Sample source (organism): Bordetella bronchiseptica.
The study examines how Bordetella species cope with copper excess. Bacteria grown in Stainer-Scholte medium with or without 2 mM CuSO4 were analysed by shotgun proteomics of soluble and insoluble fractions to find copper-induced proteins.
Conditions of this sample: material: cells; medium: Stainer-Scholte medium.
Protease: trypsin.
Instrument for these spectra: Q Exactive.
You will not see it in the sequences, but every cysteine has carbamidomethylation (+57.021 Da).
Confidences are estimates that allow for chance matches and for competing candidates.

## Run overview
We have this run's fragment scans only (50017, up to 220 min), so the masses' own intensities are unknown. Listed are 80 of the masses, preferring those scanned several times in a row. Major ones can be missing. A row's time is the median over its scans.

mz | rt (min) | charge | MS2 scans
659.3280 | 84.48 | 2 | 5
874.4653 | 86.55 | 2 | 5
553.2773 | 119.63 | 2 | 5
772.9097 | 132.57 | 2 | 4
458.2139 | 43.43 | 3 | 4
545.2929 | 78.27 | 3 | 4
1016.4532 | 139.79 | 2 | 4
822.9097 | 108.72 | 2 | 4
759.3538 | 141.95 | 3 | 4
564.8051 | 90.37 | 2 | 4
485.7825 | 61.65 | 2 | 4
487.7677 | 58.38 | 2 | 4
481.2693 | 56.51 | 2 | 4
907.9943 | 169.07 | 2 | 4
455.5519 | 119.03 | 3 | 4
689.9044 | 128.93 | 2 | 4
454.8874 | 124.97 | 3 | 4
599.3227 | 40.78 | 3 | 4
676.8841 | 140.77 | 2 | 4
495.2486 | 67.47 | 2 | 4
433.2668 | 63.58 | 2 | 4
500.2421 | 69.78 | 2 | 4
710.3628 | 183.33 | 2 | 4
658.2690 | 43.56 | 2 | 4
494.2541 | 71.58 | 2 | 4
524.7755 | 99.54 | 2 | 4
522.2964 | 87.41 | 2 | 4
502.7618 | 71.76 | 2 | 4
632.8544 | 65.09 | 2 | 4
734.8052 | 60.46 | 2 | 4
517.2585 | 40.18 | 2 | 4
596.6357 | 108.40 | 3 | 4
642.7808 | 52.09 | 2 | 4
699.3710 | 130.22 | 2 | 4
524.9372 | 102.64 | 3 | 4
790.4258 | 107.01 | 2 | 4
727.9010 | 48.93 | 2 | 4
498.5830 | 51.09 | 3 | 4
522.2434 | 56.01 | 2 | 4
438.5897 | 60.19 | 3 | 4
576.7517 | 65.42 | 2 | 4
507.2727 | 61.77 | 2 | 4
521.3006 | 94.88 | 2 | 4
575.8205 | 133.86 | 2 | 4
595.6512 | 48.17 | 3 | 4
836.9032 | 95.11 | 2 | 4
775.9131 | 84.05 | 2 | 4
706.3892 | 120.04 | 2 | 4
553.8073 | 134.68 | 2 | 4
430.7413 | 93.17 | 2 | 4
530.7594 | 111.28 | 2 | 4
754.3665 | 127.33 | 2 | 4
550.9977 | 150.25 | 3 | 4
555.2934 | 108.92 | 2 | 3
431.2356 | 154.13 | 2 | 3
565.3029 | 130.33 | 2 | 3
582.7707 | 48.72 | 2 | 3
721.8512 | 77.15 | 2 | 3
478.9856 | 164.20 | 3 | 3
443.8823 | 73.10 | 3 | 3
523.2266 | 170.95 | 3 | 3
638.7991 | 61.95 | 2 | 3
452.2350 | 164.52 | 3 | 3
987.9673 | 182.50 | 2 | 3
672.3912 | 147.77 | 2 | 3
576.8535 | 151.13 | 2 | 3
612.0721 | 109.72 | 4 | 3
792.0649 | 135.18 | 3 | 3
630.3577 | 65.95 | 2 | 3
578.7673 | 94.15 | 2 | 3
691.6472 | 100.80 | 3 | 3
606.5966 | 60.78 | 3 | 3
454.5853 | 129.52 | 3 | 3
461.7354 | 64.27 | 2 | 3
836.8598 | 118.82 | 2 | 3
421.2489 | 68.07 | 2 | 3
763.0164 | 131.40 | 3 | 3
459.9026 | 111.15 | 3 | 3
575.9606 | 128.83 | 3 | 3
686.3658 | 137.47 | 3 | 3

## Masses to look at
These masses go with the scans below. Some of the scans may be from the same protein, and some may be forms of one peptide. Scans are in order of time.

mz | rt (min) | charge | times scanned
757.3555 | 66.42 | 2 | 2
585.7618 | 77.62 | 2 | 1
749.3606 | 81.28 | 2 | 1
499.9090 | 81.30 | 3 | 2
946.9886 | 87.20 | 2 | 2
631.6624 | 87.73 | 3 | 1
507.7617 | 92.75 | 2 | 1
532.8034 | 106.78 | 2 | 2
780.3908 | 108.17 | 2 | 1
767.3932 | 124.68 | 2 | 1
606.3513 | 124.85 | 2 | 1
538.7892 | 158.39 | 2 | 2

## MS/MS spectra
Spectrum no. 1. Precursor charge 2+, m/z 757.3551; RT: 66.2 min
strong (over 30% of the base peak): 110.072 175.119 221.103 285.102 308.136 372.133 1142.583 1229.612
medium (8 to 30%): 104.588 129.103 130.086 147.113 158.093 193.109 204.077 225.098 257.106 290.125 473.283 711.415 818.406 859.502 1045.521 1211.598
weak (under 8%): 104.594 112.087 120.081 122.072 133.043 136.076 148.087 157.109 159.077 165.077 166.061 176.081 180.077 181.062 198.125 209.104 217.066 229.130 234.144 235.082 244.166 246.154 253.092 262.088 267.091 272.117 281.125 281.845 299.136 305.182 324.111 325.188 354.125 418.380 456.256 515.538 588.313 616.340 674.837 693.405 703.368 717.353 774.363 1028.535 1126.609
Peak assignments: [(175.119, "y1 +R"), (246.154, "y2 +A"), (473.283, "y4 +NI"), (588.313, "y5 +D"), (717.353, "y6 +E"), (818.406, "y7 +T"), (1045.521, "y9 +NL"), (1142.583, "y10 +P"), (1229.612, "y11 +S"), (285.102, "b2 +M(ox)H"), (372.133, "b3 +S"), (157.109, "y1-18"), (158.093, "y1-17"), (229.130, "y2-17"), (456.256, "y4-17"), (1211.598, "y11-18"), (674.837, "y12-18(2+)"), (221.103, "b2-64"), (267.091, "b2-18"), (308.136, "b3-64"), (354.125, "b3-18"), (257.106, "a2"), (225.098, "int. HS"), (281.125, "int. SPN-18"), (299.136, "int. SPN"), (325.188, "int. PNL"), (110.072, "imm. H"), (112.087, "imm. R-17")]
Match: M(ox)HSPNLTEDNIAR
How sure: 99%

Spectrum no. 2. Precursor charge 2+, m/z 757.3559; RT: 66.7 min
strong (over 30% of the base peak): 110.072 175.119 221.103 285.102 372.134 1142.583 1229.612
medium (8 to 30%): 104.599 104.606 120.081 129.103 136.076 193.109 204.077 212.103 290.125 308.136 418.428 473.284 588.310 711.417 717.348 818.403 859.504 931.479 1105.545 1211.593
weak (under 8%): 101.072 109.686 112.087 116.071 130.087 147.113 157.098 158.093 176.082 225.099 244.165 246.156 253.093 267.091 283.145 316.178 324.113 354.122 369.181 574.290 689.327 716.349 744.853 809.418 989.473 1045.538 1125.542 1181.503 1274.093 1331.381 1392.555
The same precursor as scan 1. The peaks in common include scan 1's y2, y4, y5, y6, y7, y9, y10 and y11.
Peak assignments: [(175.119, "y1 +R"), (246.156, "y2 +A"), (473.284, "y4 +NI"), (588.310, "y5 +D"), (717.348, "y6 +E"), (818.403, "y7 +T"), (931.479, "y8 +L"), (1045.538, "y9 +N"), (1142.583, "y10 +P"), (1229.612, "y11 +S"), (285.102, "b2 +M(ox)H"), (372.134, "b3 +S"), (158.093, "y1-17"), (1125.542, "y10-17"), (1211.593, "y11-18"), (221.103, "b2-64"), (267.091, "b2-18"), (308.136, "b3-64"), (354.122, "b3-18"), (212.103, "int. PN"), (225.099, "int. HS"), (110.072, "imm. H"), (112.087, "imm. R-17")]
Match: M(ox)HSPNLTEDNIAR
How sure: 99%

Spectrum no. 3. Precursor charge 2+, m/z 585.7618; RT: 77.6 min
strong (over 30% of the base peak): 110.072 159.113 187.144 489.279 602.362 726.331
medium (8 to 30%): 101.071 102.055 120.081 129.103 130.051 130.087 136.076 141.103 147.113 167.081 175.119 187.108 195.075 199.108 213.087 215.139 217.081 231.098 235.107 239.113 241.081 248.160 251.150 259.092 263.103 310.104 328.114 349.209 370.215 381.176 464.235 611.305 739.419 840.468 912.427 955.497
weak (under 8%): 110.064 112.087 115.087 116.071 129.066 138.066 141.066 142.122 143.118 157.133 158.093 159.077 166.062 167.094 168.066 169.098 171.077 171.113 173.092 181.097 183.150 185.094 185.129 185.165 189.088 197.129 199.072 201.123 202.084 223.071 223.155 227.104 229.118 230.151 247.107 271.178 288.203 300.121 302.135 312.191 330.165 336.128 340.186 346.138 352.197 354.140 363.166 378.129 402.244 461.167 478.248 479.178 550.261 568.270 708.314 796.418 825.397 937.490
Peak assignments: [(147.113, "y1 +K"), (248.160, "y2 +T"), (349.209, "y3 +T"), (464.235, "y4 +D"), (611.305, "y5 +F"), (726.331, "y6 +D"), (825.397, "y7 +V"), (912.427, "y8 +S"), (259.092, "b2 +EE"), (129.103, "y1-18"), (130.087, "y1-17"), (230.151, "y2-18"), (708.314, "y6-18"), (241.081, "b2-18"), (328.114, "b3-18"), (102.055, "a1"), (231.098, "a2"), (302.135, "int. SVD"), (378.129, "int. DFD"), (479.178, "int. DFDT"), (120.081, "imm. F")]
Match: EESVDFDTTK
How sure: 99%
Another precursor seems to contribute: TLDTHLSNIR, charge 2, m/z 585.32; its peaks: y1 175.119, b2 215.139, y2 288.203, b3 330.165, y3 402.244, y4 489.279, b5 568.270, y5 602.362, y6 739.419, y7 840.468, y8 955.497

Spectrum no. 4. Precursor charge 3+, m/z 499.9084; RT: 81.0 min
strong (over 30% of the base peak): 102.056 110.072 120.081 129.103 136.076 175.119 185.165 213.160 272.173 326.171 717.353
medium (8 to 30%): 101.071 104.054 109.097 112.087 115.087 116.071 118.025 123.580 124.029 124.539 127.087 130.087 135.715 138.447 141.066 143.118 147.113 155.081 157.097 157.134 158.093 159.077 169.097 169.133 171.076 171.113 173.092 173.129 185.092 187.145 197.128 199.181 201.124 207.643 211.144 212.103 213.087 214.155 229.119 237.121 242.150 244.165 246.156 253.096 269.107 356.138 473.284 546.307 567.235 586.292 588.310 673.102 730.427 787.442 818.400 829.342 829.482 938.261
Relative to scan 1, this peptide measures about 15.99 Da lighter. Recurring here: that scan's y1, y2, y4, y5, y6 and y7. Moved by the same mass: scan 1's b2 to 269.107, b3 to 356.138.
Peak assignments: [(175.119, "y1 +R"), (246.156, "y2 +A"), (123.580, "y2(2+)"), (473.284, "y4 +NI"), (588.310, "y5 +D"), (717.353, "y6 +E"), (818.400, "y7 +T"), (269.107, "b2 +MH"), (356.138, "b3 +S"), (567.235, "b5 +PN"), (158.093, "y1-17"), (102.056, "imm. E"), (104.054, "imm. M"), (110.072, "imm. H"), (112.087, "imm. R-17")]
Match: MHSPNLTEDNIAR
How sure: 99%

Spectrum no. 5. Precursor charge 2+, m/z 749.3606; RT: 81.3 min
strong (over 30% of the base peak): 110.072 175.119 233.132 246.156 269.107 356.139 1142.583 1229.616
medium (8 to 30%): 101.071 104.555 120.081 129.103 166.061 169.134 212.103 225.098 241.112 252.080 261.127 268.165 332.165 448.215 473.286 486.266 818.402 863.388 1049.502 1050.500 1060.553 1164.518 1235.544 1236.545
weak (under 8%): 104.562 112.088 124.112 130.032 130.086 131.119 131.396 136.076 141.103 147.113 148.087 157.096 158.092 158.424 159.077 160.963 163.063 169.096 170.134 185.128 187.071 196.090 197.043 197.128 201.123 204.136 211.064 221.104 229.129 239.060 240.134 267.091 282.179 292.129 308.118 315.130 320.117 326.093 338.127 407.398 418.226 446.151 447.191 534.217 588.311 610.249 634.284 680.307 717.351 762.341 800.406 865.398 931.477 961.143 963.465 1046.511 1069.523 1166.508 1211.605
The same neutral mass as scan 4, at another charge and at about the same time. Recurring here: scan 4's b2, b3, y1, y2, y4, y5, y6 and y7.
Peak assignments: [(175.119, "y1 +R"), (246.156, "y2 +A"), (473.286, "y4 +NI"), (588.311, "y5 +D"), (717.351, "y6 +E"), (818.402, "y7 +T"), (1142.583, "y10 +PNL"), (1229.616, "y11 +S"), (269.107, "b2 +MH"), (356.139, "b3 +S"), (158.092, "y1-17"), (229.129, "y2-17"), (1211.605, "y11-18"), (338.127, "b3-18"), (447.191, "b8-17(2+)"), (1235.544, "b11-17"), (241.112, "a2"), (185.128, "int. IA"), (212.103, "int. PN"), (225.098, "int. HS"), (110.072, "imm. H"), (112.088, "imm. R-17"), (1236.545, "b11-17 13C")]
Match: MHSPNLTEDNIAR
How sure: 99%
Another precursor seems to contribute: M(ox)LADSVTQADSDAR, charge 2, m/z 748.34; its peaks: b2 261.127, b3 332.165, y4 448.215, y6 634.284, y7 762.341, y8 863.388, y11 1164.518

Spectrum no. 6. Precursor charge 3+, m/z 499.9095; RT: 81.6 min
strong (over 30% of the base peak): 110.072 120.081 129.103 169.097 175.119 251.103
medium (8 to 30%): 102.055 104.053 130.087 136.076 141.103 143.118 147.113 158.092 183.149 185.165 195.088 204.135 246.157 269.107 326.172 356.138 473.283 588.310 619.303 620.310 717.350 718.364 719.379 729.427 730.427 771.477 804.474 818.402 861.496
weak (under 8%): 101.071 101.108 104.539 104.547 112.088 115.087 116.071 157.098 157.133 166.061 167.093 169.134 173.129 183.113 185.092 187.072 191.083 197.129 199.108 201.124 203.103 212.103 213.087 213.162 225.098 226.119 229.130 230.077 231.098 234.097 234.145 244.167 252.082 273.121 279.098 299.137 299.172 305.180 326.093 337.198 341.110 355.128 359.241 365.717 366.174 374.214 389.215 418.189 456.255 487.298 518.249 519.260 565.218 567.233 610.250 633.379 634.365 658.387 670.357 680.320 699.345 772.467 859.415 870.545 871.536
Same neutral mass as scan 5, in a different charge state and at about the same time. The peaks in common include scan 5's b2, b3, y1, y2, y4, y5, y6 and y7.
Peak assignments: [(175.119, "y1 +R"), (246.157, "y2 +A"), (359.241, "y3 +I"), (473.283, "y4 +N"), (588.310, "y5 +D"), (717.350, "y6 +E"), (818.402, "y7 +T"), (269.107, "b2 +MH"), (356.138, "b3 +S"), (567.233, "b5 +PN"), (680.320, "b6 +L"), (158.092, "y1-17"), (229.130, "y2-17"), (456.255, "y4-17"), (699.345, "y6-18"), (299.137, "int. SPN"), (299.172, "int. NIA"), (102.055, "imm. E"), (104.053, "imm. M"), (110.072, "imm. H"), (112.088, "imm. R-17")]
Match: MHSPNLTEDNIAR
How sure: 99%

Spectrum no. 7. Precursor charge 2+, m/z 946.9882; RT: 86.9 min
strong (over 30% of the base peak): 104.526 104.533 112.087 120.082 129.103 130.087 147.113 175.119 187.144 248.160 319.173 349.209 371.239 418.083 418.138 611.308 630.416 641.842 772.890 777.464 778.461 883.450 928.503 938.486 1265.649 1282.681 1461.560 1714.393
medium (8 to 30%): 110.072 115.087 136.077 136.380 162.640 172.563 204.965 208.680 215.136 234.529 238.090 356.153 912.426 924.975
Against scan 3, this peptide measures about 722.45 Da heavier. Recurring here: scan 3's y1, y2, y3, y5 and y8.
Peak assignments: [(147.113, "y1 +K"), (248.160, "y2 +T"), (349.209, "y3 +T"), (611.308, "y5 +FD"), (912.426, "y8 +SVD"), (215.136, "b2 +TL"), (371.239, "b3 +R"), (1282.681, "b11"), (641.842, "b11(2+)"), (772.890, "b13(2+) +FD"), (129.103, "y1-18"), (130.087, "y1-17"), (1265.649, "b11-17"), (187.144, "a2"), (938.486, "p-17(2+)"), (112.087, "imm. R-17"), (120.082, "imm. F")]
Match: TLRPVREESVDFDTTK
How sure: 90%

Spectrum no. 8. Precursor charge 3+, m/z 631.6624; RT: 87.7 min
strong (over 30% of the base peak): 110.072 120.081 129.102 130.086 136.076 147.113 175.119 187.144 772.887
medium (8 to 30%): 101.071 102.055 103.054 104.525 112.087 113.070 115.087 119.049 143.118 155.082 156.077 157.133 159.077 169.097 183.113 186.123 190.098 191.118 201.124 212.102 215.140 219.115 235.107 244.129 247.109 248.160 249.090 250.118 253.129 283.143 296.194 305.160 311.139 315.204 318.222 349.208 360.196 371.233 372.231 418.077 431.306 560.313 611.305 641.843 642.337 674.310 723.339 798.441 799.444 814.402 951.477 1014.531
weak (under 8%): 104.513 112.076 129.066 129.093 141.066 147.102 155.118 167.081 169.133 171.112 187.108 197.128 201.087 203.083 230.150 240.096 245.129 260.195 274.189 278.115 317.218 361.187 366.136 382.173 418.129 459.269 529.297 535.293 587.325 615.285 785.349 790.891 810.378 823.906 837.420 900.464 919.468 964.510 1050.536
Same neutral mass as scan 7, at another charge. The peaks in common include scan 7's b2, b11(2+), b13(2+), y1, y2, y3 and y5.
Peak assignments: [(147.113, "y1 +K"), (248.160, "y2 +T"), (349.208, "y3 +T"), (611.305, "y5 +FD"), (215.140, "b2 +TL"), (186.123, "b3(2+) +R"), (641.843, "b11(2+)"), (772.887, "b13(2+) +FD"), (129.102, "y1-18"), (130.086, "y1-17"), (230.150, "y2-18"), (197.128, "b2-18"), (964.510, "b8-17"), (814.402, "b14-18(2+)"), (187.144, "a2"), (102.055, "imm. E"), (112.087, "imm. R-17"), (120.081, "imm. F")]
Match: TLRPVREESVDFDTTK
How sure: 90%

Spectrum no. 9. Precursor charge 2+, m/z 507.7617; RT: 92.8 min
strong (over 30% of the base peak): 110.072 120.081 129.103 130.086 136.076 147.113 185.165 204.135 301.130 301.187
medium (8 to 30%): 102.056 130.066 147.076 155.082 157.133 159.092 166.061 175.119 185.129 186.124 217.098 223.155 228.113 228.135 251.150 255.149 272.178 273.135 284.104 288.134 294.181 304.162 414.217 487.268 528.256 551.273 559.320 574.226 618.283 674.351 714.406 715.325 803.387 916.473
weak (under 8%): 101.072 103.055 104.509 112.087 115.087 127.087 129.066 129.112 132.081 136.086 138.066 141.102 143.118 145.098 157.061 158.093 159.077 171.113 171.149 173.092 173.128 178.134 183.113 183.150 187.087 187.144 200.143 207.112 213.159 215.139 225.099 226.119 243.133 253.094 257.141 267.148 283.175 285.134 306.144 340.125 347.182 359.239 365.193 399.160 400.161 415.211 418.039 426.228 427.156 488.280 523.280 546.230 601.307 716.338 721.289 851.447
Peak assignments: [(147.113, "y1 +K"), (204.135, "y2 +G"), (301.187, "y3 +P"), (487.268, "y4 +W"), (601.307, "y5 +N"), (714.406, "y6 +L"), (851.447, "y7 +H"), (426.228, "y7(2+)"), (301.130, "b2 +YH"), (414.217, "b3 +L"), (528.256, "b4 +N"), (129.103, "y1-18"), (130.086, "y1-17"), (186.124, "y2-18"), (283.175, "y3-18"), (273.135, "a2"), (365.193, "int. HLN"), (551.273, "int. HLNW"), (110.072, "imm. H"), (136.076, "imm. Y"), (159.092, "imm. W")]
Match: YHLNWPGK
How sure: 99%

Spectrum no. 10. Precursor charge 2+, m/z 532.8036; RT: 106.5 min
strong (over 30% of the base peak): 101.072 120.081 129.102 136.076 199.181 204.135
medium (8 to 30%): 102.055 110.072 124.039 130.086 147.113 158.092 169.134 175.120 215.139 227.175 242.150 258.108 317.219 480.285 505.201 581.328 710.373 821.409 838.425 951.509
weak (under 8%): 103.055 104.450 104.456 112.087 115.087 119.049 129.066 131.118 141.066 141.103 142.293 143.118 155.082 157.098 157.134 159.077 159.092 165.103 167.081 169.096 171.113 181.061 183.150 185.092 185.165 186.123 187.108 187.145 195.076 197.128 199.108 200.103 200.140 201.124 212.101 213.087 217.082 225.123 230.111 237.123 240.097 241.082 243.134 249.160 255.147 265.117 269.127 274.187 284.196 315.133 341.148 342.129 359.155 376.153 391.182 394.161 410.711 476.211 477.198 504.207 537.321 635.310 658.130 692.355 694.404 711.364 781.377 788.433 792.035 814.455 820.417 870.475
Peak assignments: [(147.113, "y1 +K"), (204.135, "y2 +G"), (317.219, "y3 +L"), (480.285, "y4 +Y"), (581.328, "y5 +T"), (710.373, "y6 +E"), (838.425, "y7 +Q"), (951.509, "y8 +L"), (227.175, "b2 +LL"), (129.102, "y1-18"), (130.086, "y1-17"), (186.123, "y2-18"), (187.108, "y2-17"), (692.355, "y6-18"), (820.417, "y7-18"), (821.409, "y7-17"), (410.711, "y7-18(2+)"), (199.181, "a2"), (143.118, "int. LG-28"), (171.113, "int. LG"), (230.111, "int. QE-28"), (237.123, "int. TY-28"), (240.097, "int. QE-18"), (242.150, "int. LQ"), (258.108, "int. QE"), (265.117, "int. TY"), (341.148, "int. QET-18"), (359.155, "int. QET"), (376.153, "int. ETY-18"), (394.161, "int. ETY"), (101.072, "imm. Q"), (102.055, "imm. E"), (136.076, "imm. Y")]
Match: LLQETYLGK
How sure: 99%

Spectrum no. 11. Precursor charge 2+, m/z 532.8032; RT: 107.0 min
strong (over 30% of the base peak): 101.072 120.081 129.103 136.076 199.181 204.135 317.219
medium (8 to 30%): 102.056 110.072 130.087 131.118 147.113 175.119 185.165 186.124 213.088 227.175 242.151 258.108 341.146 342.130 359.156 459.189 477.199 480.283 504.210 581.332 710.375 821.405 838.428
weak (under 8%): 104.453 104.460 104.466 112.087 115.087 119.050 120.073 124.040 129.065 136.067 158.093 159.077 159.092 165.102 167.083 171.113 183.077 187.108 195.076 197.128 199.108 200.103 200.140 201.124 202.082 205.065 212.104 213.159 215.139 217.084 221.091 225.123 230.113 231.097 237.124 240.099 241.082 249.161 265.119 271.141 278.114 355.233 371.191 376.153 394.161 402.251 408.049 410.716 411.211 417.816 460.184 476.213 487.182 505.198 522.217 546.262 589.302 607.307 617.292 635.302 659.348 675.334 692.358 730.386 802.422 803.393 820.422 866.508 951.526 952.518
Same precursor as scan 10. Recurring here: scan 10's y1, y2, y3, y4, y5, y6, y7 and y8.
Peak assignments: [(147.113, "y1 +K"), (204.135, "y2 +G"), (317.219, "y3 +L"), (480.283, "y4 +Y"), (581.332, "y5 +T"), (710.375, "y6 +E"), (838.428, "y7 +Q"), (951.526, "y8 +L"), (227.175, "b2 +LL"), (355.233, "b3 +Q"), (129.103, "y1-18"), (130.087, "y1-17"), (186.124, "y2-18"), (187.108, "y2-17"), (692.358, "y6-18"), (820.422, "y7-18"), (821.405, "y7-17"), (410.716, "y7-18(2+)"), (411.211, "y7-17(2+)"), (730.386, "b6-18"), (199.181, "a2"), (171.113, "int. LG"), (213.088, "int. ET-18"), (230.113, "int. QE-28"), (231.097, "int. ET"), (237.124, "int. TY-28"), (240.099, "int. QE-18"), (242.151, "int. LQ"), (258.108, "int. QE"), (265.119, "int. TY"), (341.146, "int. QET-18"), (359.156, "int. QET"), (371.191, "int. LQE"), (376.153, "int. ETY-18"), (394.161, "int. ETY"), (522.217, "int. QETY"), (101.072, "imm. Q"), (102.056, "imm. E"), (136.076, "imm. Y")]
Match: LLQETYLGK
How sure: 99%

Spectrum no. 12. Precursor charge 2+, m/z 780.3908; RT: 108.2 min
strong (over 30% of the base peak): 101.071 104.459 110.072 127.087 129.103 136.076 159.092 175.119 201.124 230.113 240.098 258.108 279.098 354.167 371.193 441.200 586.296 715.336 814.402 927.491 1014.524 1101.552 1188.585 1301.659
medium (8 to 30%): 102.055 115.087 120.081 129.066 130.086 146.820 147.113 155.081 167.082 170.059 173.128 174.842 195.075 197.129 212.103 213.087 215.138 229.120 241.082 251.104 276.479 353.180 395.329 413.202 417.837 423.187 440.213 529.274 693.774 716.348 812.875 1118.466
Peak assignments: [(175.119, "y1 +R"), (529.274, "y4 +PQE"), (586.296, "y5 +G"), (715.336, "y6 +E"), (814.402, "y7 +V"), (927.491, "y8 +I"), (1014.524, "y9 +S"), (1101.552, "y10 +S"), (1188.585, "y11 +S"), (1301.659, "y12 +L"), (258.108, "b2 +QE"), (371.193, "b3 +L"), (240.098, "b2-18"), (241.082, "b2-17"), (353.180, "b3-18"), (354.167, "b3-17"), (440.213, "b4-18"), (441.200, "b4-17"), (101.071, "a1"), (230.113, "a2"), (127.087, "int. GP-28"), (155.081, "int. GP"), (173.128, "int. LS-28"), (201.124, "int. LS"), (229.120, "int. VE"), (102.055, "imm. E")]
Match: QELSSSIVEGPQER isolated at M+1
How sure: 99%

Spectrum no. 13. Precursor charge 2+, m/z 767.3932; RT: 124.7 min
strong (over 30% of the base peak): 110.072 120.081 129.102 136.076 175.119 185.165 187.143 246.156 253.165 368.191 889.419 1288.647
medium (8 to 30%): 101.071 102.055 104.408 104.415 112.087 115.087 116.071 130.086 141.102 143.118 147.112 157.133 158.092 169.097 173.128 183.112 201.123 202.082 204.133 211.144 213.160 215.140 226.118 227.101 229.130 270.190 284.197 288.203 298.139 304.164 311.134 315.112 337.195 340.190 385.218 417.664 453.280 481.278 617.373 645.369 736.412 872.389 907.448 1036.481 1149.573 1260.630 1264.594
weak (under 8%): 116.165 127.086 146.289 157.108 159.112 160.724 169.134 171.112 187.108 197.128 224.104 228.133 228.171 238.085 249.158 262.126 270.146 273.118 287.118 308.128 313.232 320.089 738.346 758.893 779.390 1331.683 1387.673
Peak assignments: [(175.119, "y1 +R"), (246.156, "y2 +A"), (889.419, "y8"), (1036.481, "y9 +F"), (1149.573, "y10 +L"), (1264.594, "y11 +D"), (270.190, "b2 +IR"), (385.218, "b3 +D"), (645.369, "b5 +LF"), (1288.647, "b11"), (157.108, "y1-18"), (158.092, "y1-17"), (229.130, "y2-17"), (872.389, "y8-17"), (253.165, "b2-17"), (368.191, "b3-17"), (481.278, "b4-17"), (617.373, "a5"), (1260.630, "a11"), (315.112, "int. PGC"), (102.055, "imm. E"), (112.087, "imm. R-17"), (120.081, "imm. F")]
Match: IRDLFPGCVTEAR
How sure: 99%

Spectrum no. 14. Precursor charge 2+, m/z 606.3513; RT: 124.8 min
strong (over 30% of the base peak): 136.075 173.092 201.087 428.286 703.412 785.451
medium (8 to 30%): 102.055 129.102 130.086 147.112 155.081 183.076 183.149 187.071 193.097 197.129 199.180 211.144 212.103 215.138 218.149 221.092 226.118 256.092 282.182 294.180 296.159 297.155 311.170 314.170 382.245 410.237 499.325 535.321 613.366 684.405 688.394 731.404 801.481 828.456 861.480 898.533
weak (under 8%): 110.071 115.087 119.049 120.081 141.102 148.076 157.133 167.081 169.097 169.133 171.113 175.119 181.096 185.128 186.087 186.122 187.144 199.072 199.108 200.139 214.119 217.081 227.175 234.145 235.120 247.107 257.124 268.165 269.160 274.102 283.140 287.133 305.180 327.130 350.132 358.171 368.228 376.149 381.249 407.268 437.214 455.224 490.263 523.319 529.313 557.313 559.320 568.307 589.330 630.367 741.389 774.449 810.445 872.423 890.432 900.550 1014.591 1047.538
Peak assignments: [(147.112, "y1 +K"), (218.149, "y2 +A"), (428.286, "y4 +PI"), (499.325, "y5 +A"), (613.366, "y6 +N"), (684.405, "y7 +A"), (785.451, "y8 +T"), (898.533, "y9 +L"), (201.087, "b2 +EA"), (314.170, "b3 +L"), (129.102, "y1-18"), (130.086, "y1-17"), (200.139, "y2-18"), (183.076, "b2-18"), (296.159, "b3-18"), (102.055, "a1"), (173.092, "a2"), (257.124, "int. ANA"), (282.182, "int. API"), (283.140, "int. NAP"), (287.133, "int. TAN"), (358.171, "int. TANA")]
Match: EALLTANAPIAK
How sure: 99%
Another precursor seems to contribute: YGESAPAGALFK, charge 2, m/z 605.81; its peaks: b2 221.092, y2 294.180, b3 350.132, y5 535.321, y7 703.412, y8 774.449, y9 861.480, y11 1047.538

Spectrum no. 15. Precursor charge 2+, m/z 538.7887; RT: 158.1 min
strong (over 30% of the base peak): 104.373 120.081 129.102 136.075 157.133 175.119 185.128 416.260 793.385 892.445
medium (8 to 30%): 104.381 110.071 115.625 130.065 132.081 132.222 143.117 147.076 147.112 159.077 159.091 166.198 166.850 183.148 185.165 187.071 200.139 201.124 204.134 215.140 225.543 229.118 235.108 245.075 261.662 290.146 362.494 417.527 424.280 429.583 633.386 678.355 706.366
Peak assignments: [(175.119, "y1 +R"), (416.260, "y3 +QL"), (678.355, "y5 +FD"), (793.385, "y6 +D"), (892.445, "y7 +V"), (185.128, "b2 +LA"), (157.133, "a2"), (120.081, "imm. F")]
Match: LAVDFDQLR
How sure: 99%

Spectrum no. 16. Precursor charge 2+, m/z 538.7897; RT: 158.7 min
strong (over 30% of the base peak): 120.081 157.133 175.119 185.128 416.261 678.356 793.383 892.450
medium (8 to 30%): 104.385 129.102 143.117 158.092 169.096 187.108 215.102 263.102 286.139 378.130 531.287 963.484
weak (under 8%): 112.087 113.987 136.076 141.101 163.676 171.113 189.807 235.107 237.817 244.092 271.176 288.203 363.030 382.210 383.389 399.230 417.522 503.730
The same precursor as scan 15. Shared peaks include scan 15's b2, y1, y3, y5, y6 and y7.
Peak assignments: [(175.119, "y1 +R"), (288.203, "y2 +L"), (416.261, "y3 +Q"), (531.287, "y4 +D"), (678.356, "y5 +F"), (793.383, "y6 +D"), (892.450, "y7 +V"), (963.484, "y8 +A"), (185.128, "b2 +LA"), (158.092, "y1-17"), (271.176, "y2-17"), (157.133, "a2"), (143.117, "int. AV-28"), (171.113, "int. AV"), (187.108, "int. VD-28"), (215.102, "int. VD"), (235.107, "int. DF-28"), (244.092, "int. DQ"), (263.102, "int. DF"), (286.139, "int. AVD"), (378.130, "int. DFD"), (112.087, "imm. R-17"), (120.081, "imm. F")]
Match: LAVDFDQLR
How sure: 99%

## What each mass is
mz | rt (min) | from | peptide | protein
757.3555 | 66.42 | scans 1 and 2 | M(ox)HSPNLTEDNIAR | site-specific DNA-methyltransferase (adenine-specific) (A0A0H3LJK0)
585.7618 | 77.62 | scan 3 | EESVDFDTTK | site-specific DNA-methyltransferase (adenine-specific) (A0A0H3LJK0)
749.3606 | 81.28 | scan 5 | MHSPNLTEDNIAR | site-specific DNA-methyltransferase (adenine-specific) (A0A0H3LJK0)
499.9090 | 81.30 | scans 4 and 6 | MHSPNLTEDNIAR | site-specific DNA-methyltransferase (adenine-specific) (A0A0H3LJK0)
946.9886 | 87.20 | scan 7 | TLRPVREESVDFDTTK | site-specific DNA-methyltransferase (adenine-specific) (A0A0H3LJK0)
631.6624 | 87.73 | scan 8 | TLRPVREESVDFDTTK | site-specific DNA-methyltransferase (adenine-specific) (A0A0H3LJK0)
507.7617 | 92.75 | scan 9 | YHLNWPGK | site-specific DNA-methyltransferase (adenine-specific) (A0A0H3LJK0)
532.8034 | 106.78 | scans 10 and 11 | LLQETYLGK | site-specific DNA-methyltransferase (adenine-specific) (A0A0H3LJK0)
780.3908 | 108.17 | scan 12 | QELSSSIVEGPQER isolated at M+1 | site-specific DNA-methyltransferase (adenine-specific) (A0A0H3LJK0)
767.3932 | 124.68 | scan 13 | IRDLFPGCVTEAR | site-specific DNA-methyltransferase (adenine-specific) (A0A0H3LJK0)
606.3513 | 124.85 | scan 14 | EALLTANAPIAK | site-specific DNA-methyltransferase (adenine-specific) (A0A0H3LJK0)
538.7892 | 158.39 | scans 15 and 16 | LAVDFDQLR | site-specific DNA-methyltransferase (adenine-specific) (A0A0H3LJK0)

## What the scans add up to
- Scans 1, 2, 3, 4, 5, 6, 7, 8, 9, 10, 11, 12, 13, 14, 15 and 16: 9 peptides of site-specific DNA-methyltransferase (adenine-specific) (BB0912, A0A0H3LJK0). These scans cover residues 1-26, 34-64, 66-93 and 107-115 of its 613 residues.